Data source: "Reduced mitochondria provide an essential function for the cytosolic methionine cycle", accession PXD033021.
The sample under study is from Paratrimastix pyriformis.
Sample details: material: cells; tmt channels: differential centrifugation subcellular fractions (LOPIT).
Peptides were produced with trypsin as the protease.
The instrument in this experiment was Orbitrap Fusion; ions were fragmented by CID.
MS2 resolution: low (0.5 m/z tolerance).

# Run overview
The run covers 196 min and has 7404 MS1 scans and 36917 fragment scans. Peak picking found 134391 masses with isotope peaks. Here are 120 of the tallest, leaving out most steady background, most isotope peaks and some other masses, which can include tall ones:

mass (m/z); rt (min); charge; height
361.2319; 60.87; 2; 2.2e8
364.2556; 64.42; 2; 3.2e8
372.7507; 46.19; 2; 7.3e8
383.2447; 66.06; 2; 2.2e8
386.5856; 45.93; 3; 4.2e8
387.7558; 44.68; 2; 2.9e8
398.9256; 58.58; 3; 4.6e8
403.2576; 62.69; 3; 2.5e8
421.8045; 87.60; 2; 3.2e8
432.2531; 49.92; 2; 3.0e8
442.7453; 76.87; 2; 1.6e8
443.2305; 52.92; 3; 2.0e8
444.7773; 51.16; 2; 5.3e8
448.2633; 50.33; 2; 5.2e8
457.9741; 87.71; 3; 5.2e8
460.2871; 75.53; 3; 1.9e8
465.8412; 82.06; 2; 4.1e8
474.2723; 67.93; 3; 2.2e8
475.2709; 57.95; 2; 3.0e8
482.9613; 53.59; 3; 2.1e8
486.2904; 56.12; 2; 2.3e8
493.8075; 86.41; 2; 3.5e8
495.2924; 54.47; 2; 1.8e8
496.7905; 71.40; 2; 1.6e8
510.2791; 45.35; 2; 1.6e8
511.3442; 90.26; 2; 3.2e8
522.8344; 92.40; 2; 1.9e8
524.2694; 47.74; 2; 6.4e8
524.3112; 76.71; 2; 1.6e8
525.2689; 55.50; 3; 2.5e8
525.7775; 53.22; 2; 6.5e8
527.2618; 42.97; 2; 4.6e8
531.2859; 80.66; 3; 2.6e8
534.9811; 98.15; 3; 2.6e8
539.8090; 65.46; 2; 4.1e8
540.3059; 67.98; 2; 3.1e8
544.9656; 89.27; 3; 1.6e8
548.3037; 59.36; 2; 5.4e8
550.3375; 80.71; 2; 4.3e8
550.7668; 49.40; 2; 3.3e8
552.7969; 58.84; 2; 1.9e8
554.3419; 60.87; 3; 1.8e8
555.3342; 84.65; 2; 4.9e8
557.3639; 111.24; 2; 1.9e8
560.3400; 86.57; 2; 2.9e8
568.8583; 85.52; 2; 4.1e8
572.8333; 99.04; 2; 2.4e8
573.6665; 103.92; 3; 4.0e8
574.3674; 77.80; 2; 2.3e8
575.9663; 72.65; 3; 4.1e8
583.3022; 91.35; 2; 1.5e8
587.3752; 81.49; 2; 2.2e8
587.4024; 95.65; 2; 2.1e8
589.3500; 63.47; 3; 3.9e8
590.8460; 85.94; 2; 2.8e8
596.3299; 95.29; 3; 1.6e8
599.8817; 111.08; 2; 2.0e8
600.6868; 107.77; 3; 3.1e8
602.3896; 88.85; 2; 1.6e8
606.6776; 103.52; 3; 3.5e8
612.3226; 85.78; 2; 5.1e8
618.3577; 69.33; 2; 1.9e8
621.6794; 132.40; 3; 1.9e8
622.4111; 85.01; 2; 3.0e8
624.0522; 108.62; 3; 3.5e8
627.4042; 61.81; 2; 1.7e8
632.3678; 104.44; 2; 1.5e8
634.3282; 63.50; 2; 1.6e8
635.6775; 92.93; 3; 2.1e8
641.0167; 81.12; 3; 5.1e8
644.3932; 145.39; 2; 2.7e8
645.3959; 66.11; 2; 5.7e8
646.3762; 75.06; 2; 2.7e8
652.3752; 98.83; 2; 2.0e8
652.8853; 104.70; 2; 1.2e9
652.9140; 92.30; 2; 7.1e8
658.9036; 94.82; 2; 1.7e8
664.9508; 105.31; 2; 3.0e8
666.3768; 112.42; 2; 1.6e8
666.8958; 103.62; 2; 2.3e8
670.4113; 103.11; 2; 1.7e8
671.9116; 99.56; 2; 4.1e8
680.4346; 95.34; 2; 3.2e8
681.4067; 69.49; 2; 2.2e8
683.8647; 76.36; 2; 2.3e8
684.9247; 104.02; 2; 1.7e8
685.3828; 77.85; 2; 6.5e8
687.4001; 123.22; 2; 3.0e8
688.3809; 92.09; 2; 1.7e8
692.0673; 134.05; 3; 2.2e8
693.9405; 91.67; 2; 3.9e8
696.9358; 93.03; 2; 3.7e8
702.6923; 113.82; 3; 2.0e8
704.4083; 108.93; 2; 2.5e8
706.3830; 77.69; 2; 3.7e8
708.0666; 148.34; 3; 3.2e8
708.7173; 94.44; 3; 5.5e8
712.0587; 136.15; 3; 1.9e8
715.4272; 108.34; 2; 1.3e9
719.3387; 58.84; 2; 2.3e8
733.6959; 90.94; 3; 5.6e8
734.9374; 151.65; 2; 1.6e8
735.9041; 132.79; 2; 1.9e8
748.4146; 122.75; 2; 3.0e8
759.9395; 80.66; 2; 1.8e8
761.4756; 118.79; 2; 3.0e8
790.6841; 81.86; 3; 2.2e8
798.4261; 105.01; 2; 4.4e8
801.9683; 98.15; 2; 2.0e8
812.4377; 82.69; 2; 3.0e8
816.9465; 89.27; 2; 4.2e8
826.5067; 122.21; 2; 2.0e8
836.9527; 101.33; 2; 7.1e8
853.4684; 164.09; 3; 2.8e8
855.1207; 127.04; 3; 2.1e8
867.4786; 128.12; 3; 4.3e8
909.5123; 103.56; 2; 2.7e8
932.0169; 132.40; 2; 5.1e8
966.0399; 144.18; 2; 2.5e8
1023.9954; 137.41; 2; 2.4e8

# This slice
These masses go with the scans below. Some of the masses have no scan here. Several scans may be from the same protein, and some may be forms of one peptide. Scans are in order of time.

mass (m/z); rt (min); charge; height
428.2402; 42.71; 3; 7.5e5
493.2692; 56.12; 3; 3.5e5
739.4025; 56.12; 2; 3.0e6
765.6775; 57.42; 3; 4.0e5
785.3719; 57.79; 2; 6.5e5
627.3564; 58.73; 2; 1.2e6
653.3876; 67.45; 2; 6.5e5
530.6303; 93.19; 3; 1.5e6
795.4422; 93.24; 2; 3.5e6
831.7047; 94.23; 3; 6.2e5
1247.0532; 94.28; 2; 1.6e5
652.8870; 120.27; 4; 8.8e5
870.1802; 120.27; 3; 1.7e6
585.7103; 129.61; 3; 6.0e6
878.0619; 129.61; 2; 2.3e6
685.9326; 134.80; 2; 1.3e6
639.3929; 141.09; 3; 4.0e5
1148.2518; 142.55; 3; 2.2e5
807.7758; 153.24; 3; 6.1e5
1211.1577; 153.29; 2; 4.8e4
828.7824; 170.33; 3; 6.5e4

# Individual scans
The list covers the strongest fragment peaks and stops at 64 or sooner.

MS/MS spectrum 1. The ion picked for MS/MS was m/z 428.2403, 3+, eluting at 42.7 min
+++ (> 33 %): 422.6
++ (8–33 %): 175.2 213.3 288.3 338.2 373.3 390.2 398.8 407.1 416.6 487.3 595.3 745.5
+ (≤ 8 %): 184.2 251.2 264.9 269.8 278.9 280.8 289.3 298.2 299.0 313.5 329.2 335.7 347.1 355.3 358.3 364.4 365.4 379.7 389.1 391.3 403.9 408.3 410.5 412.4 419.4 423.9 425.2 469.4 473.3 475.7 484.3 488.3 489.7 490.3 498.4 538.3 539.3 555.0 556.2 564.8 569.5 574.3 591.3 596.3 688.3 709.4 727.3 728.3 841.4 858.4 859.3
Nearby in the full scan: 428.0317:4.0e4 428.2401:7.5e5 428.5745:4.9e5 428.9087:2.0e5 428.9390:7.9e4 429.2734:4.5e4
Explained peaks:
precursor-H2O+++ 422.6
b5 745.5
b5++ 373.3
b2 487.3
y3++ 213.3
y5 595.3
y7-NH3++ or y7-H2O++ 390.2
y2 288.3
y1 175.2
y7++ 398.8
y5++ 298.2
b7++ 498.4
b3 574.3
y4 538.3
y4++ 269.8
y6++ 355.3
b4 688.3
b1 358.3
b2 13C 488.3
b6 858.4
b8++ 555.0
b3-H2O 556.2
y6 709.4
y5 13C 596.3
y3 425.2
b6 13C 859.3
y4 13C 539.3
Best match: [TMT6plex]-QESNGLHLR 0.99
From: PH domain-containing protein (PAPYR_4931, A0ABQ8UIS6)

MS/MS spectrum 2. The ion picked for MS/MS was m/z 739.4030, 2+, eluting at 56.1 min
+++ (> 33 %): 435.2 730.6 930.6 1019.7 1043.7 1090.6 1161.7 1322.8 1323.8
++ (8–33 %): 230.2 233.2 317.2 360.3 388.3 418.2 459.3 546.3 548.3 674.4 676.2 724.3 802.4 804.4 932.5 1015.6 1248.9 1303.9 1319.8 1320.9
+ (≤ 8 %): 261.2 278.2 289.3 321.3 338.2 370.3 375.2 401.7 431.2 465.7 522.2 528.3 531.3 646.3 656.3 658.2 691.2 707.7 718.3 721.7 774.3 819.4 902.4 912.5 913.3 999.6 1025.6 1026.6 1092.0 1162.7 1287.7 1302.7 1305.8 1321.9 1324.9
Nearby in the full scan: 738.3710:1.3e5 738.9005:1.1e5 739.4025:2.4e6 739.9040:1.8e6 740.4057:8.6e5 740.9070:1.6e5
Explained peaks:
b8 1043.7
precursor-H2O++ 730.6
b7 930.6
y3 435.2
y8 1019.7
y9 1090.6
y10 1161.7
b3 459.3
b2 388.3
b5 674.4
b6 802.4
y6 804.4
b1 317.2
b4 546.3
y4 548.3
y7 932.5
y5 676.2
a8 1015.6
a2 360.3
a1 289.3
y4-NH3 531.3
y2-NH3 321.3
b5-H2O 656.3
y10 13C 1162.7
a3 431.2
b8-NH3 1026.6
b8-H2O 1025.6
b4-H2O 528.3
b2-H2O 370.3
b7-H2O 912.5
y2 338.2
Best match: [TMT6plex]-SAASQQQLPYR 0.99
From: PH domain-containing protein (PAPYR_4931, A0ABQ8UIS6)

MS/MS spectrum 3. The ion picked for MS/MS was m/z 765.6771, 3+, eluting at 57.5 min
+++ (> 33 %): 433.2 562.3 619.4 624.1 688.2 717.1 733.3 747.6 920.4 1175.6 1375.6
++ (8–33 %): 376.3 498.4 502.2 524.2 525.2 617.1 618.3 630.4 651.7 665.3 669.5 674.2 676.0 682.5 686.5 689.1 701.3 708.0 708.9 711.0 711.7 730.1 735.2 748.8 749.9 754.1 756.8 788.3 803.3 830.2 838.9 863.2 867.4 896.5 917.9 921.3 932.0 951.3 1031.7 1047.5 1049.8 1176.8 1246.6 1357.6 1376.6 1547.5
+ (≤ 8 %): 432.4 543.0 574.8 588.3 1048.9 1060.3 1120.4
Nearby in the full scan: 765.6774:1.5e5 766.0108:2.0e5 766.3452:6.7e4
Explained peaks:
b9++ 624.1
y2 433.2
y4 619.4
y7 920.4
b10++ 688.2
b10 1375.6
y3 562.3
b11++ 717.1
b8 1175.6
b15++ 932.0
b7 1047.5
y6 863.2
b5 803.3
b11-H2O++ 708.0
b13++ 838.9
b9 1246.6
y1 376.3
b4 674.2
y7 13C 921.3
b12 1547.5
b10-H2O 1357.6
b10 13C 1376.6
b8 13C 1176.8
b13-H2O++ 830.2
y6++ 432.4
y9 1120.4
b8++ 588.3
Best match: [TMT6plex]-DAEEEDEQAEGDEGEGK[TMT6plex] 0.99
From: Protein SDA1 (PAPYR_3715, A0ABQ8UTD5)

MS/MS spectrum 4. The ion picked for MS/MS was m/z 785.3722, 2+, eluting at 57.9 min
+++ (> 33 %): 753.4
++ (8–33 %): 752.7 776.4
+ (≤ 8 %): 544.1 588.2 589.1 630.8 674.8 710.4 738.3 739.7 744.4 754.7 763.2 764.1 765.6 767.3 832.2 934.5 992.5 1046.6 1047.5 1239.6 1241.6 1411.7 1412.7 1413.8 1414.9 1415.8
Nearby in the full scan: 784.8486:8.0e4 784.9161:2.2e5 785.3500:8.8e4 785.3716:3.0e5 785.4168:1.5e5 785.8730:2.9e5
Explained peaks:
precursor-H2O++ 776.4
a4 710.4
y11 1239.6
b6 934.5
b9 1241.6
Best match: [TMT6plex]-TC[Carbamidomethyl]SC[Carbamidomethyl]PVGYSGPR 0.90
From: Uncharacterized protein (PAPYR_10063, A0ABQ8U8G9)

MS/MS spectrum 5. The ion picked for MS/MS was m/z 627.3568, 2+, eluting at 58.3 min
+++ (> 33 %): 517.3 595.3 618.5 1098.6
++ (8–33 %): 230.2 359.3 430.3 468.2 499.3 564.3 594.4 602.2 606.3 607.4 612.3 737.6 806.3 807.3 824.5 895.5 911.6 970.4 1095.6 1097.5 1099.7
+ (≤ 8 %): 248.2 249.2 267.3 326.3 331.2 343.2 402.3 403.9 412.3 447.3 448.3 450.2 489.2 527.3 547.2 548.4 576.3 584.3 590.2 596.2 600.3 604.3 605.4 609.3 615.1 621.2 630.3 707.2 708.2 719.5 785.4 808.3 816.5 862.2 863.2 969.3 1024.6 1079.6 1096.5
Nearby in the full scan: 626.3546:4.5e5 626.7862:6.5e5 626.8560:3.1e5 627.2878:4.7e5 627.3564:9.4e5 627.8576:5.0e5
Explained peaks:
b3 517.3
precursor-H2O++ 618.5
b4-H2O 612.3
y9 895.5
y4 or b2 430.3
y6-H2O 606.3
b1 359.3
y8 or b6 824.5
b3-H2O 499.3
b7 911.6
y7 737.6
y3-NH3 326.3
a1 331.2
y5 527.3
y3 343.2
b4 630.3
a3 489.2
b9 1079.6
a2 402.3
y7-H2O 719.5
Best match: [TMT6plex]-EASIPPSPAR 0.99
From: PH domain-containing protein (PAPYR_4931, A0ABQ8UIS6)

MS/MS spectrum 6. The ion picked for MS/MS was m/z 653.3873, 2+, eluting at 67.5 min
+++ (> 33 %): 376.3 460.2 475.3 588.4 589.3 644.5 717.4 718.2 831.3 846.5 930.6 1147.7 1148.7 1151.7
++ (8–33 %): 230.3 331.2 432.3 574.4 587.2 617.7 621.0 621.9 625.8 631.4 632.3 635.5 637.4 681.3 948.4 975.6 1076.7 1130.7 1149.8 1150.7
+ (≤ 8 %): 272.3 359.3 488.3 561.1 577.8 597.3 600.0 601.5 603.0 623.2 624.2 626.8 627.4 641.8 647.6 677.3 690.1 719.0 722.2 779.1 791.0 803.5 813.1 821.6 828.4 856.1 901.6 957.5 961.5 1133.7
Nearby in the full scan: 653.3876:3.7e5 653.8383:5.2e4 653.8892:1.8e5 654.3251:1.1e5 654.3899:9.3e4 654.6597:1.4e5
Explained peaks:
precursor-H2O++ 644.5
b3 589.3
y3 588.4
y1 376.3
y5 846.5
y2 475.3
b4 718.2
b2 460.2
y4 717.4
b5 831.3
y6 975.6
b1 331.2
a2 432.3
y5-H2O 828.4
a5 803.5
y6-H2O 957.5
y6++ 488.3
Best match: [TMT6plex]-TEEEIVK[TMT6plex] 0.99
From: Proactivator polypeptide (PAPYR_4284, A0ABQ8UK23)

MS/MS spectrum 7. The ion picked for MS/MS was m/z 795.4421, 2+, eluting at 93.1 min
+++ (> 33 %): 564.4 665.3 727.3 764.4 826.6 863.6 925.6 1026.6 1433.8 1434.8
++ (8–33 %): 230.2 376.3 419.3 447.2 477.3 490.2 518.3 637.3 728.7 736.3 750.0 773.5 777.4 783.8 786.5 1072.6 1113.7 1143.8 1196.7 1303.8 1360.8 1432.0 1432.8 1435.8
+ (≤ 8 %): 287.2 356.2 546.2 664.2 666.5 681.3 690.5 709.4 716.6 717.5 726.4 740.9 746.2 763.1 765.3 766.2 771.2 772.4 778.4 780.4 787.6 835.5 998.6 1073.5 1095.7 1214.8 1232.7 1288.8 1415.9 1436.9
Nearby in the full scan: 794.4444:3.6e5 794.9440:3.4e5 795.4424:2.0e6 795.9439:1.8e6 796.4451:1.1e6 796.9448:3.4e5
Explained peaks:
y4 727.3
b5 764.4
b6 863.6
y5 826.6
b4 665.3
y3 564.4
y6 925.6
b7 1026.6
y7 1072.6
precursor-H2O++ 786.5
b3 518.3
y8 1143.8
b2 447.2
y1 376.3
y2 477.3
b8 1113.7
a4 637.3
a3 490.2
y9 1303.8
a2 419.3
b9-H2O 1196.7
b9 1214.8
b5 13C 765.3
b1 287.2
a6 835.5
a7 998.6
b4 13C 666.5
y7 13C 1073.5
y4-H2O 709.4
b8-H2O 1095.7
Best match: [TMT6plex]-GC[Carbamidomethyl]AFVVYSTK[TMT6plex] 0.99
From: RNA-binding protein BRN1 (PAPYR_11762, A0ABQ8U4S7)

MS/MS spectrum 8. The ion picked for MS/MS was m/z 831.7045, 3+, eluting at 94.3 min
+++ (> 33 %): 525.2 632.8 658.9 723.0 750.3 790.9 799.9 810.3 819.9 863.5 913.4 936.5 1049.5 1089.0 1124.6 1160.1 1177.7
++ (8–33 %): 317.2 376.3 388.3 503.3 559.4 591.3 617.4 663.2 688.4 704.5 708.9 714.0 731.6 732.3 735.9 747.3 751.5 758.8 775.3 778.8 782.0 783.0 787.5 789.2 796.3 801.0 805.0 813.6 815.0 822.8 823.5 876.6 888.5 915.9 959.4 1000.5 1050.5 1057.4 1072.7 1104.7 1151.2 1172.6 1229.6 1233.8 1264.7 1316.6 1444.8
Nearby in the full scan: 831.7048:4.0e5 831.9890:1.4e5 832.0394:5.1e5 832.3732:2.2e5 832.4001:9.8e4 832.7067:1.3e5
Explained peaks:
y7 750.3
b8 1049.5
b7 936.5
b9 1177.7
y8 913.4
b20++ 1124.6
b14++ 790.9
b21++ 1160.1
y13++ 658.9
b15-H2O++ 863.5
b19++ 1089.0
y14++ 723.0
b21-H2O++ 1151.2
y6 663.2
b5 or y7-H2O 732.3
y5 503.3
y3 317.2
y10 1057.4
b14-H2O++ 782.0
y12 1229.6
y9 1000.5
b6 789.2
y7 13C 751.5
b8 13C 1050.5
y13 1316.6
b13++ 747.3
y4 388.3
b4 617.4
b16++ 915.9
b10 1264.7
y14-H2O++ 714.0
y11 1172.6
Best match: [TMT6plex]-VGC[Carbamidomethyl]ADGFIQSGDGSYSC[Carbamidomethyl]DAAAR 0.99
From: Uncharacterized protein (PAPYR_10063, A0ABQ8U8G9)

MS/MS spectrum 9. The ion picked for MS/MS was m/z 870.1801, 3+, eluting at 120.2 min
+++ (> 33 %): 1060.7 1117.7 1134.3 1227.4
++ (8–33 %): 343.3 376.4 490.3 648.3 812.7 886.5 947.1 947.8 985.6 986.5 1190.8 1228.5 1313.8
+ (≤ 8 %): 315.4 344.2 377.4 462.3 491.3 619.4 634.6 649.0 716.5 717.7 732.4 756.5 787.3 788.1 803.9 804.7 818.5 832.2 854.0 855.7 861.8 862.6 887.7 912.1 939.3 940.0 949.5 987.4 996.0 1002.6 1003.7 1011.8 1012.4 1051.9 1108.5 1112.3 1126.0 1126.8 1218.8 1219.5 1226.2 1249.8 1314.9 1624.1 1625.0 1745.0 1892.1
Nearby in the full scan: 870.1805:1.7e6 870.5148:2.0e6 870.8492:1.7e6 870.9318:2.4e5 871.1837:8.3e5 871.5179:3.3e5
Explained peaks:
y13++ 812.7
y1 376.4
b2 490.3
b1 343.3
b7 985.6
b7 13C 986.5
y16++ 947.1
b6 886.5
y10 1313.8
b10++ or y10-H2O++ 648.3
b4 716.5
y10 13C 1314.9
a1 315.4
y3 619.4
b16++ 939.3
y17++ 1011.8
y4 732.4
a2 462.3
y1 13C 377.4
y13 1624.1
y13 13C 1625.0
Best match: [TMT6plex]-IFPEAVVPGRPLTAAQLQDK[TMT6plex] 0.99
From: Uncharacterized protein (PAPYR_4138, A0ABQ8UKK4)

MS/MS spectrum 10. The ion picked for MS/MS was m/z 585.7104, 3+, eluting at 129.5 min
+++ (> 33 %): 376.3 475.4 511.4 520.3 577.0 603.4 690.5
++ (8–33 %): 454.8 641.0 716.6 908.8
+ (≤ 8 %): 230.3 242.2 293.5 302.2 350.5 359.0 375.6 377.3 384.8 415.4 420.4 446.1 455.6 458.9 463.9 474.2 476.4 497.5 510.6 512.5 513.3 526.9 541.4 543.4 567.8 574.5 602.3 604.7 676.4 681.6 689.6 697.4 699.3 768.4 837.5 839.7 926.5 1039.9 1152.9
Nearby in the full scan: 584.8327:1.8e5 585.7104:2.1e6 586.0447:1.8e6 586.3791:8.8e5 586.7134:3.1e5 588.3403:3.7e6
Explained peaks:
b12++ 690.5
b10++ 577.0
y1 376.3
b9-H2O++ 511.4
y3 603.4
b9++ 520.3
y2 475.4
y4 716.6
b11++ 641.0
b8-H2O++ 454.8
b8-H2O 908.8
b9 1039.9
b8++ 463.9
b7++ 420.4
y4++ 359.0
y1 13C 377.3
b3 543.4
b6++ 384.8
b8 926.5
b7 839.7
y3++ 302.2
b10 1152.9
b10-H2O++ 567.8
b6 768.4
y2 13C 476.4
Best match: [TMT6plex]-VTLPGAASLIQVK[TMT6plex] 0.99
From: RNA-binding protein BRN1 (PAPYR_11762, A0ABQ8U4S7)

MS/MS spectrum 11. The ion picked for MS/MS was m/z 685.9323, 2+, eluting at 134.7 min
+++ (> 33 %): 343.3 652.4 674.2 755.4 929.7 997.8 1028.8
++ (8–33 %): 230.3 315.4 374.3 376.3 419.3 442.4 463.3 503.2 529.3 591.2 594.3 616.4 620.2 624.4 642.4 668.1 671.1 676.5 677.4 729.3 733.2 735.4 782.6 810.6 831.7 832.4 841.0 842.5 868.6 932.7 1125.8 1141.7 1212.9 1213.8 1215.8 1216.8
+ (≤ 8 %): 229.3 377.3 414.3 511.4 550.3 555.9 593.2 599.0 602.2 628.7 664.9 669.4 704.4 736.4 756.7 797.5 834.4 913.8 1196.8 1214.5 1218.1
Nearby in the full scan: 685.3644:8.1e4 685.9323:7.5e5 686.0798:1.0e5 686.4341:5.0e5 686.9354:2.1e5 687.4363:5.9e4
Explained peaks:
y9 1028.8
b5 755.4
y8 929.7
b7 997.8
b1 343.3
b6 868.6
b4 642.4
y3 374.3
b2 442.4
a1 315.4
y6 729.3
y7 842.5
y5 616.4
b3 529.3
b8 1125.8
b4-H2O 624.4
y4 503.2
b9 1196.8
a2 414.3
y2-NH3 229.3
b3-H2O 511.4
Best match: [TMT6plex]-IVSLLLEQAR 0.99
From: PH domain-containing protein (PAPYR_4931, A0ABQ8UIS6)

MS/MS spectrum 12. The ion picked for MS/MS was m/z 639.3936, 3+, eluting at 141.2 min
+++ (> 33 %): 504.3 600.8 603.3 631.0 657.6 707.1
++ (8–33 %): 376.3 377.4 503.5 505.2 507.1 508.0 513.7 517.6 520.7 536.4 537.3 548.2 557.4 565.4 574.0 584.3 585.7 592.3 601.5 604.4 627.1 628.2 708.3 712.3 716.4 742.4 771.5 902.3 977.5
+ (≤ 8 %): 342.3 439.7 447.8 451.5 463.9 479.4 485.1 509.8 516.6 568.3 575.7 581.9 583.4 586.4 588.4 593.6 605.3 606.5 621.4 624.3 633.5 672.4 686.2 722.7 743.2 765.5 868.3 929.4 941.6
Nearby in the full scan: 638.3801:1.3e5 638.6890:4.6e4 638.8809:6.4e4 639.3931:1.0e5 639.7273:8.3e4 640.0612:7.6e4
Explained peaks:
b11++ 707.1
b10++ 657.6
y2 504.3
y3 603.3
b9++ 600.8
y1 376.3
b7++ 508.0
y3 13C 604.4
y2 13C 505.2
y4 716.4
y1 13C 377.4
b3 592.3
y6 902.3
Best match: [TMT6plex]-QYAPVLIDALVQK[TMT6plex] 0.99
From: Proactivator polypeptide (PAPYR_4284, A0ABQ8UK23)

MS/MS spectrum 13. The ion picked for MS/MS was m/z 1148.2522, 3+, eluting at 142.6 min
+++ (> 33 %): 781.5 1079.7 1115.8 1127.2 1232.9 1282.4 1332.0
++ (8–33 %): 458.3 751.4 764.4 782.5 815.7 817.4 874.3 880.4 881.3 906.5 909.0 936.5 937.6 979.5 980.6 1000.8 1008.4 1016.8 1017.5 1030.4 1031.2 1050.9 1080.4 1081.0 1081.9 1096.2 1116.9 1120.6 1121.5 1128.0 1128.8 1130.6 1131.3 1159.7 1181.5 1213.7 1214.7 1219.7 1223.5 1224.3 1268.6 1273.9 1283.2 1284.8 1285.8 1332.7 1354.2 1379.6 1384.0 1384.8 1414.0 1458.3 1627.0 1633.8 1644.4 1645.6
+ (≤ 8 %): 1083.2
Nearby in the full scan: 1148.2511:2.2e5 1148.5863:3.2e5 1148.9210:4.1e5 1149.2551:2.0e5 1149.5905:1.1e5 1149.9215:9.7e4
Explained peaks:
b22++ or y25++ 1332.0
y7 781.5
b21++ 1282.4
b18++ 1115.8
b20++ 1232.9
b17++ 1079.7
y12 1284.8
b14++ 909.0
y11 1213.7
b16++ 1030.4
y8 880.4
y15 1627.0
y12 13C 1285.8
y7 13C 782.5
y7-NH3 764.4
y9 979.5
b5 936.5
y8 13C 881.3
y4 458.3
y9 13C 980.6
y13 1384.0
b11++ 751.4
y13 13C 1384.8
y11 13C 1214.7
y26++ 1414.0
Best match: [TMT6plex]-SWNYRPGPQGEEGEGWVASFVVPPEALVR 0.99
From: Uncharacterized protein (PAPYR_4138, A0ABQ8UKK4)

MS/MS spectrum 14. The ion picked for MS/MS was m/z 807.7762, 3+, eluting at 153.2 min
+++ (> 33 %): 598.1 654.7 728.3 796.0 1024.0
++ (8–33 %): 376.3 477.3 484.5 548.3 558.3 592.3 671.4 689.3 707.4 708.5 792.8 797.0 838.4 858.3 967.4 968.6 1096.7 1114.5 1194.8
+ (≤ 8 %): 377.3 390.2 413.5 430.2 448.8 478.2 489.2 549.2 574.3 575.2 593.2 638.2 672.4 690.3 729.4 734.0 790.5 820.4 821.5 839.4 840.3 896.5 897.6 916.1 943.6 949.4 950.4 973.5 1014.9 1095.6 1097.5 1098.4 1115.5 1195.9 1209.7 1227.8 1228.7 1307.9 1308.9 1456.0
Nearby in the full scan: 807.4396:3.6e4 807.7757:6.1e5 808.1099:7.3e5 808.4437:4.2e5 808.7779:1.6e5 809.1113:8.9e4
Explained peaks:
b10++ 598.1
b17++ 1024.0
b11++ 654.7
y10++ or b12++ 728.3
b13++ 792.8
y6 967.4
y1 376.3
y4 707.4
y5 838.4
b8++ or y6++ 484.5
y4-H2O 689.3
b4 671.4
y3 592.3
y7 1114.5
y6 13C 968.6
y2 477.3
b14++ 858.3
b3 558.3
b10 1194.8
b9++ 548.3
y4 13C 708.5
y5 13C 839.4
y5-H2O 820.4
b9 1095.6
b7 896.5
b4 13C 672.4
y6-H2O 949.4
y7 13C 1115.5
y3-H2O 574.3
y1 13C 377.3
b10 13C 1195.9
b2 430.2
b7 13C 897.6
y2 13C 478.2
y8-H2O 1209.7
y3 13C 593.2
Best match: [TMT6plex]-SIQLGPAAQVLFEMDDTK[TMT6plex] 0.99
From: PH domain-containing protein (PAPYR_4931, A0ABQ8UIS6)

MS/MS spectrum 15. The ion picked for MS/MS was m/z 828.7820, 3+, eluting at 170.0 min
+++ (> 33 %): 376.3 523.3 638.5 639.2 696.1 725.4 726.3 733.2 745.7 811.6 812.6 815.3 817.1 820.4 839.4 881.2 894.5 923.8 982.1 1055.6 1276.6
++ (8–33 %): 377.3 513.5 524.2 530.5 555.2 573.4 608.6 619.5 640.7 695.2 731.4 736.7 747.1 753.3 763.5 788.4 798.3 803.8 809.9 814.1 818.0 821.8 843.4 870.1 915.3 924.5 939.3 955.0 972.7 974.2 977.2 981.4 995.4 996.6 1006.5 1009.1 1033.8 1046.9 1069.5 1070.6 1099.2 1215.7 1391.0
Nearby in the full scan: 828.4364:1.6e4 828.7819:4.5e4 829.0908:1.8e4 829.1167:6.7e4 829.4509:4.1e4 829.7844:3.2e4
Explained peaks:
y1 376.3
y2 523.3
b5 894.5
y4 725.4
y3 638.5
b14++ 923.8
b9 1276.6
b9++ 639.2
y4 13C 726.3
y11++ 745.7
b14-H2O++ 915.3
y2 13C 524.2
b6 995.4
b15++ 981.4
b15-H2O++ 972.7
y1 13C 377.3
b8-H2O++ 573.4
Best match: [TMT6plex]-C[Carbamidomethyl]PFLM[Oxidation]TPALLQELSDFK[TMT6plex] 0.99
From: Protein SDA1 (PAPYR_3715, A0ABQ8UTD5)

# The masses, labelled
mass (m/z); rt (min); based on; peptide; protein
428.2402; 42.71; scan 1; [TMT6plex]-QESNGLHLR; PH domain-containing protein (A0ABQ8UIS6)
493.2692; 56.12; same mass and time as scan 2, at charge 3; [TMT6plex]-SAASQQQLPYR; PH domain-containing protein (A0ABQ8UIS6)
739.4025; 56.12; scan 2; [TMT6plex]-SAASQQQLPYR; PH domain-containing protein (A0ABQ8UIS6)
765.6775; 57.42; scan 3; [TMT6plex]-DAEEEDEQAEGDEGEGK[TMT6plex]; Protein SDA1 (A0ABQ8UTD5)
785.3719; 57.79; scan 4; [TMT6plex]-TC[Carbamidomethyl]SC[Carbamidomethyl]PVGYSGPR; Uncharacterized protein (A0ABQ8U8G9)
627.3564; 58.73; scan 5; [TMT6plex]-EASIPPSPAR; PH domain-containing protein (A0ABQ8UIS6)
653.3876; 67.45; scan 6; [TMT6plex]-TEEEIVK[TMT6plex]; Proactivator polypeptide (A0ABQ8UK23)
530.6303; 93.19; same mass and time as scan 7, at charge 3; [TMT6plex]-GC[Carbamidomethyl]AFVVYSTK[TMT6plex]; RNA-binding protein BRN1 (A0ABQ8U4S7)
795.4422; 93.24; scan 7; [TMT6plex]-GC[Carbamidomethyl]AFVVYSTK[TMT6plex]; RNA-binding protein BRN1 (A0ABQ8U4S7)
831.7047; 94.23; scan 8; [TMT6plex]-VGC[Carbamidomethyl]ADGFIQSGDGSYSC[Carbamidomethyl]DAAAR; Uncharacterized protein (A0ABQ8U8G9)
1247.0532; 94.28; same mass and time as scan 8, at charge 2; [TMT6plex]-VGC[Carbamidomethyl]ADGFIQSGDGSYSC[Carbamidomethyl]DAAAR; Uncharacterized protein (A0ABQ8U8G9)
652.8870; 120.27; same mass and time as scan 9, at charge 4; [TMT6plex]-IFPEAVVPGRPLTAAQLQDK[TMT6plex]; Uncharacterized protein (A0ABQ8UKK4)
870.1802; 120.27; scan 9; [TMT6plex]-IFPEAVVPGRPLTAAQLQDK[TMT6plex]; Uncharacterized protein (A0ABQ8UKK4)
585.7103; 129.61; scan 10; [TMT6plex]-VTLPGAASLIQVK[TMT6plex]; RNA-binding protein BRN1 (A0ABQ8U4S7)
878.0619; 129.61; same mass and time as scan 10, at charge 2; [TMT6plex]-VTLPGAASLIQVK[TMT6plex]; RNA-binding protein BRN1 (A0ABQ8U4S7)
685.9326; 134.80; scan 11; [TMT6plex]-IVSLLLEQAR; PH domain-containing protein (A0ABQ8UIS6)
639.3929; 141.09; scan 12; [TMT6plex]-QYAPVLIDALVQK[TMT6plex]; Proactivator polypeptide (A0ABQ8UK23)
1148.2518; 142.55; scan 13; [TMT6plex]-SWNYRPGPQGEEGEGWVASFVVPPEALVR; Uncharacterized protein (A0ABQ8UKK4)
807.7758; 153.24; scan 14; [TMT6plex]-SIQLGPAAQVLFEMDDTK[TMT6plex]; PH domain-containing protein (A0ABQ8UIS6)
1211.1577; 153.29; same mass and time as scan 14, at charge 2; [TMT6plex]-SIQLGPAAQVLFEMDDTK[TMT6plex]; PH domain-containing protein (A0ABQ8UIS6)
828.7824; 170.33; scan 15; [TMT6plex]-C[Carbamidomethyl]PFLM[Oxidation]TPALLQELSDFK[TMT6plex]; Protein SDA1 (A0ABQ8UTD5)

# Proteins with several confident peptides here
- Scans 1, 2, 5, 11 and 14: 5 peptides of PH domain-containing protein (PAPYR_4931, A0ABQ8UIS6). These scans cover residues 31-39, 75-92, 190-199 and 214-234 of its 525 residues.
- Scans 3 and 15: 2 peptides of Protein SDA1 (PAPYR_3715, A0ABQ8UTD5). These scans cover residues 412-428 and 621-637 of its 813 residues.
- Scans 4 and 8: 2 peptides of Uncharacterized protein (PAPYR_10063, A0ABQ8U8G9). These scans cover residues 1195-1216 and 2409-2420 of its 3029 residues.
- Scans 6 and 12: 2 peptides of Proactivator polypeptide (PAPYR_4284, A0ABQ8UK23). These scans cover residues 159-165 and 627-639 of its 754 residues.
- Scans 7 and 10: 2 peptides of RNA-binding protein BRN1 (PAPYR_11762, A0ABQ8U4S7). These scans cover residues 53-62 and 76-88 of its 453 residues.
- Scans 9 and 13: 2 peptides of Uncharacterized protein (PAPYR_4138, A0ABQ8UKK4). These scans cover residues 291-319 and 592-611 of its 1290 residues.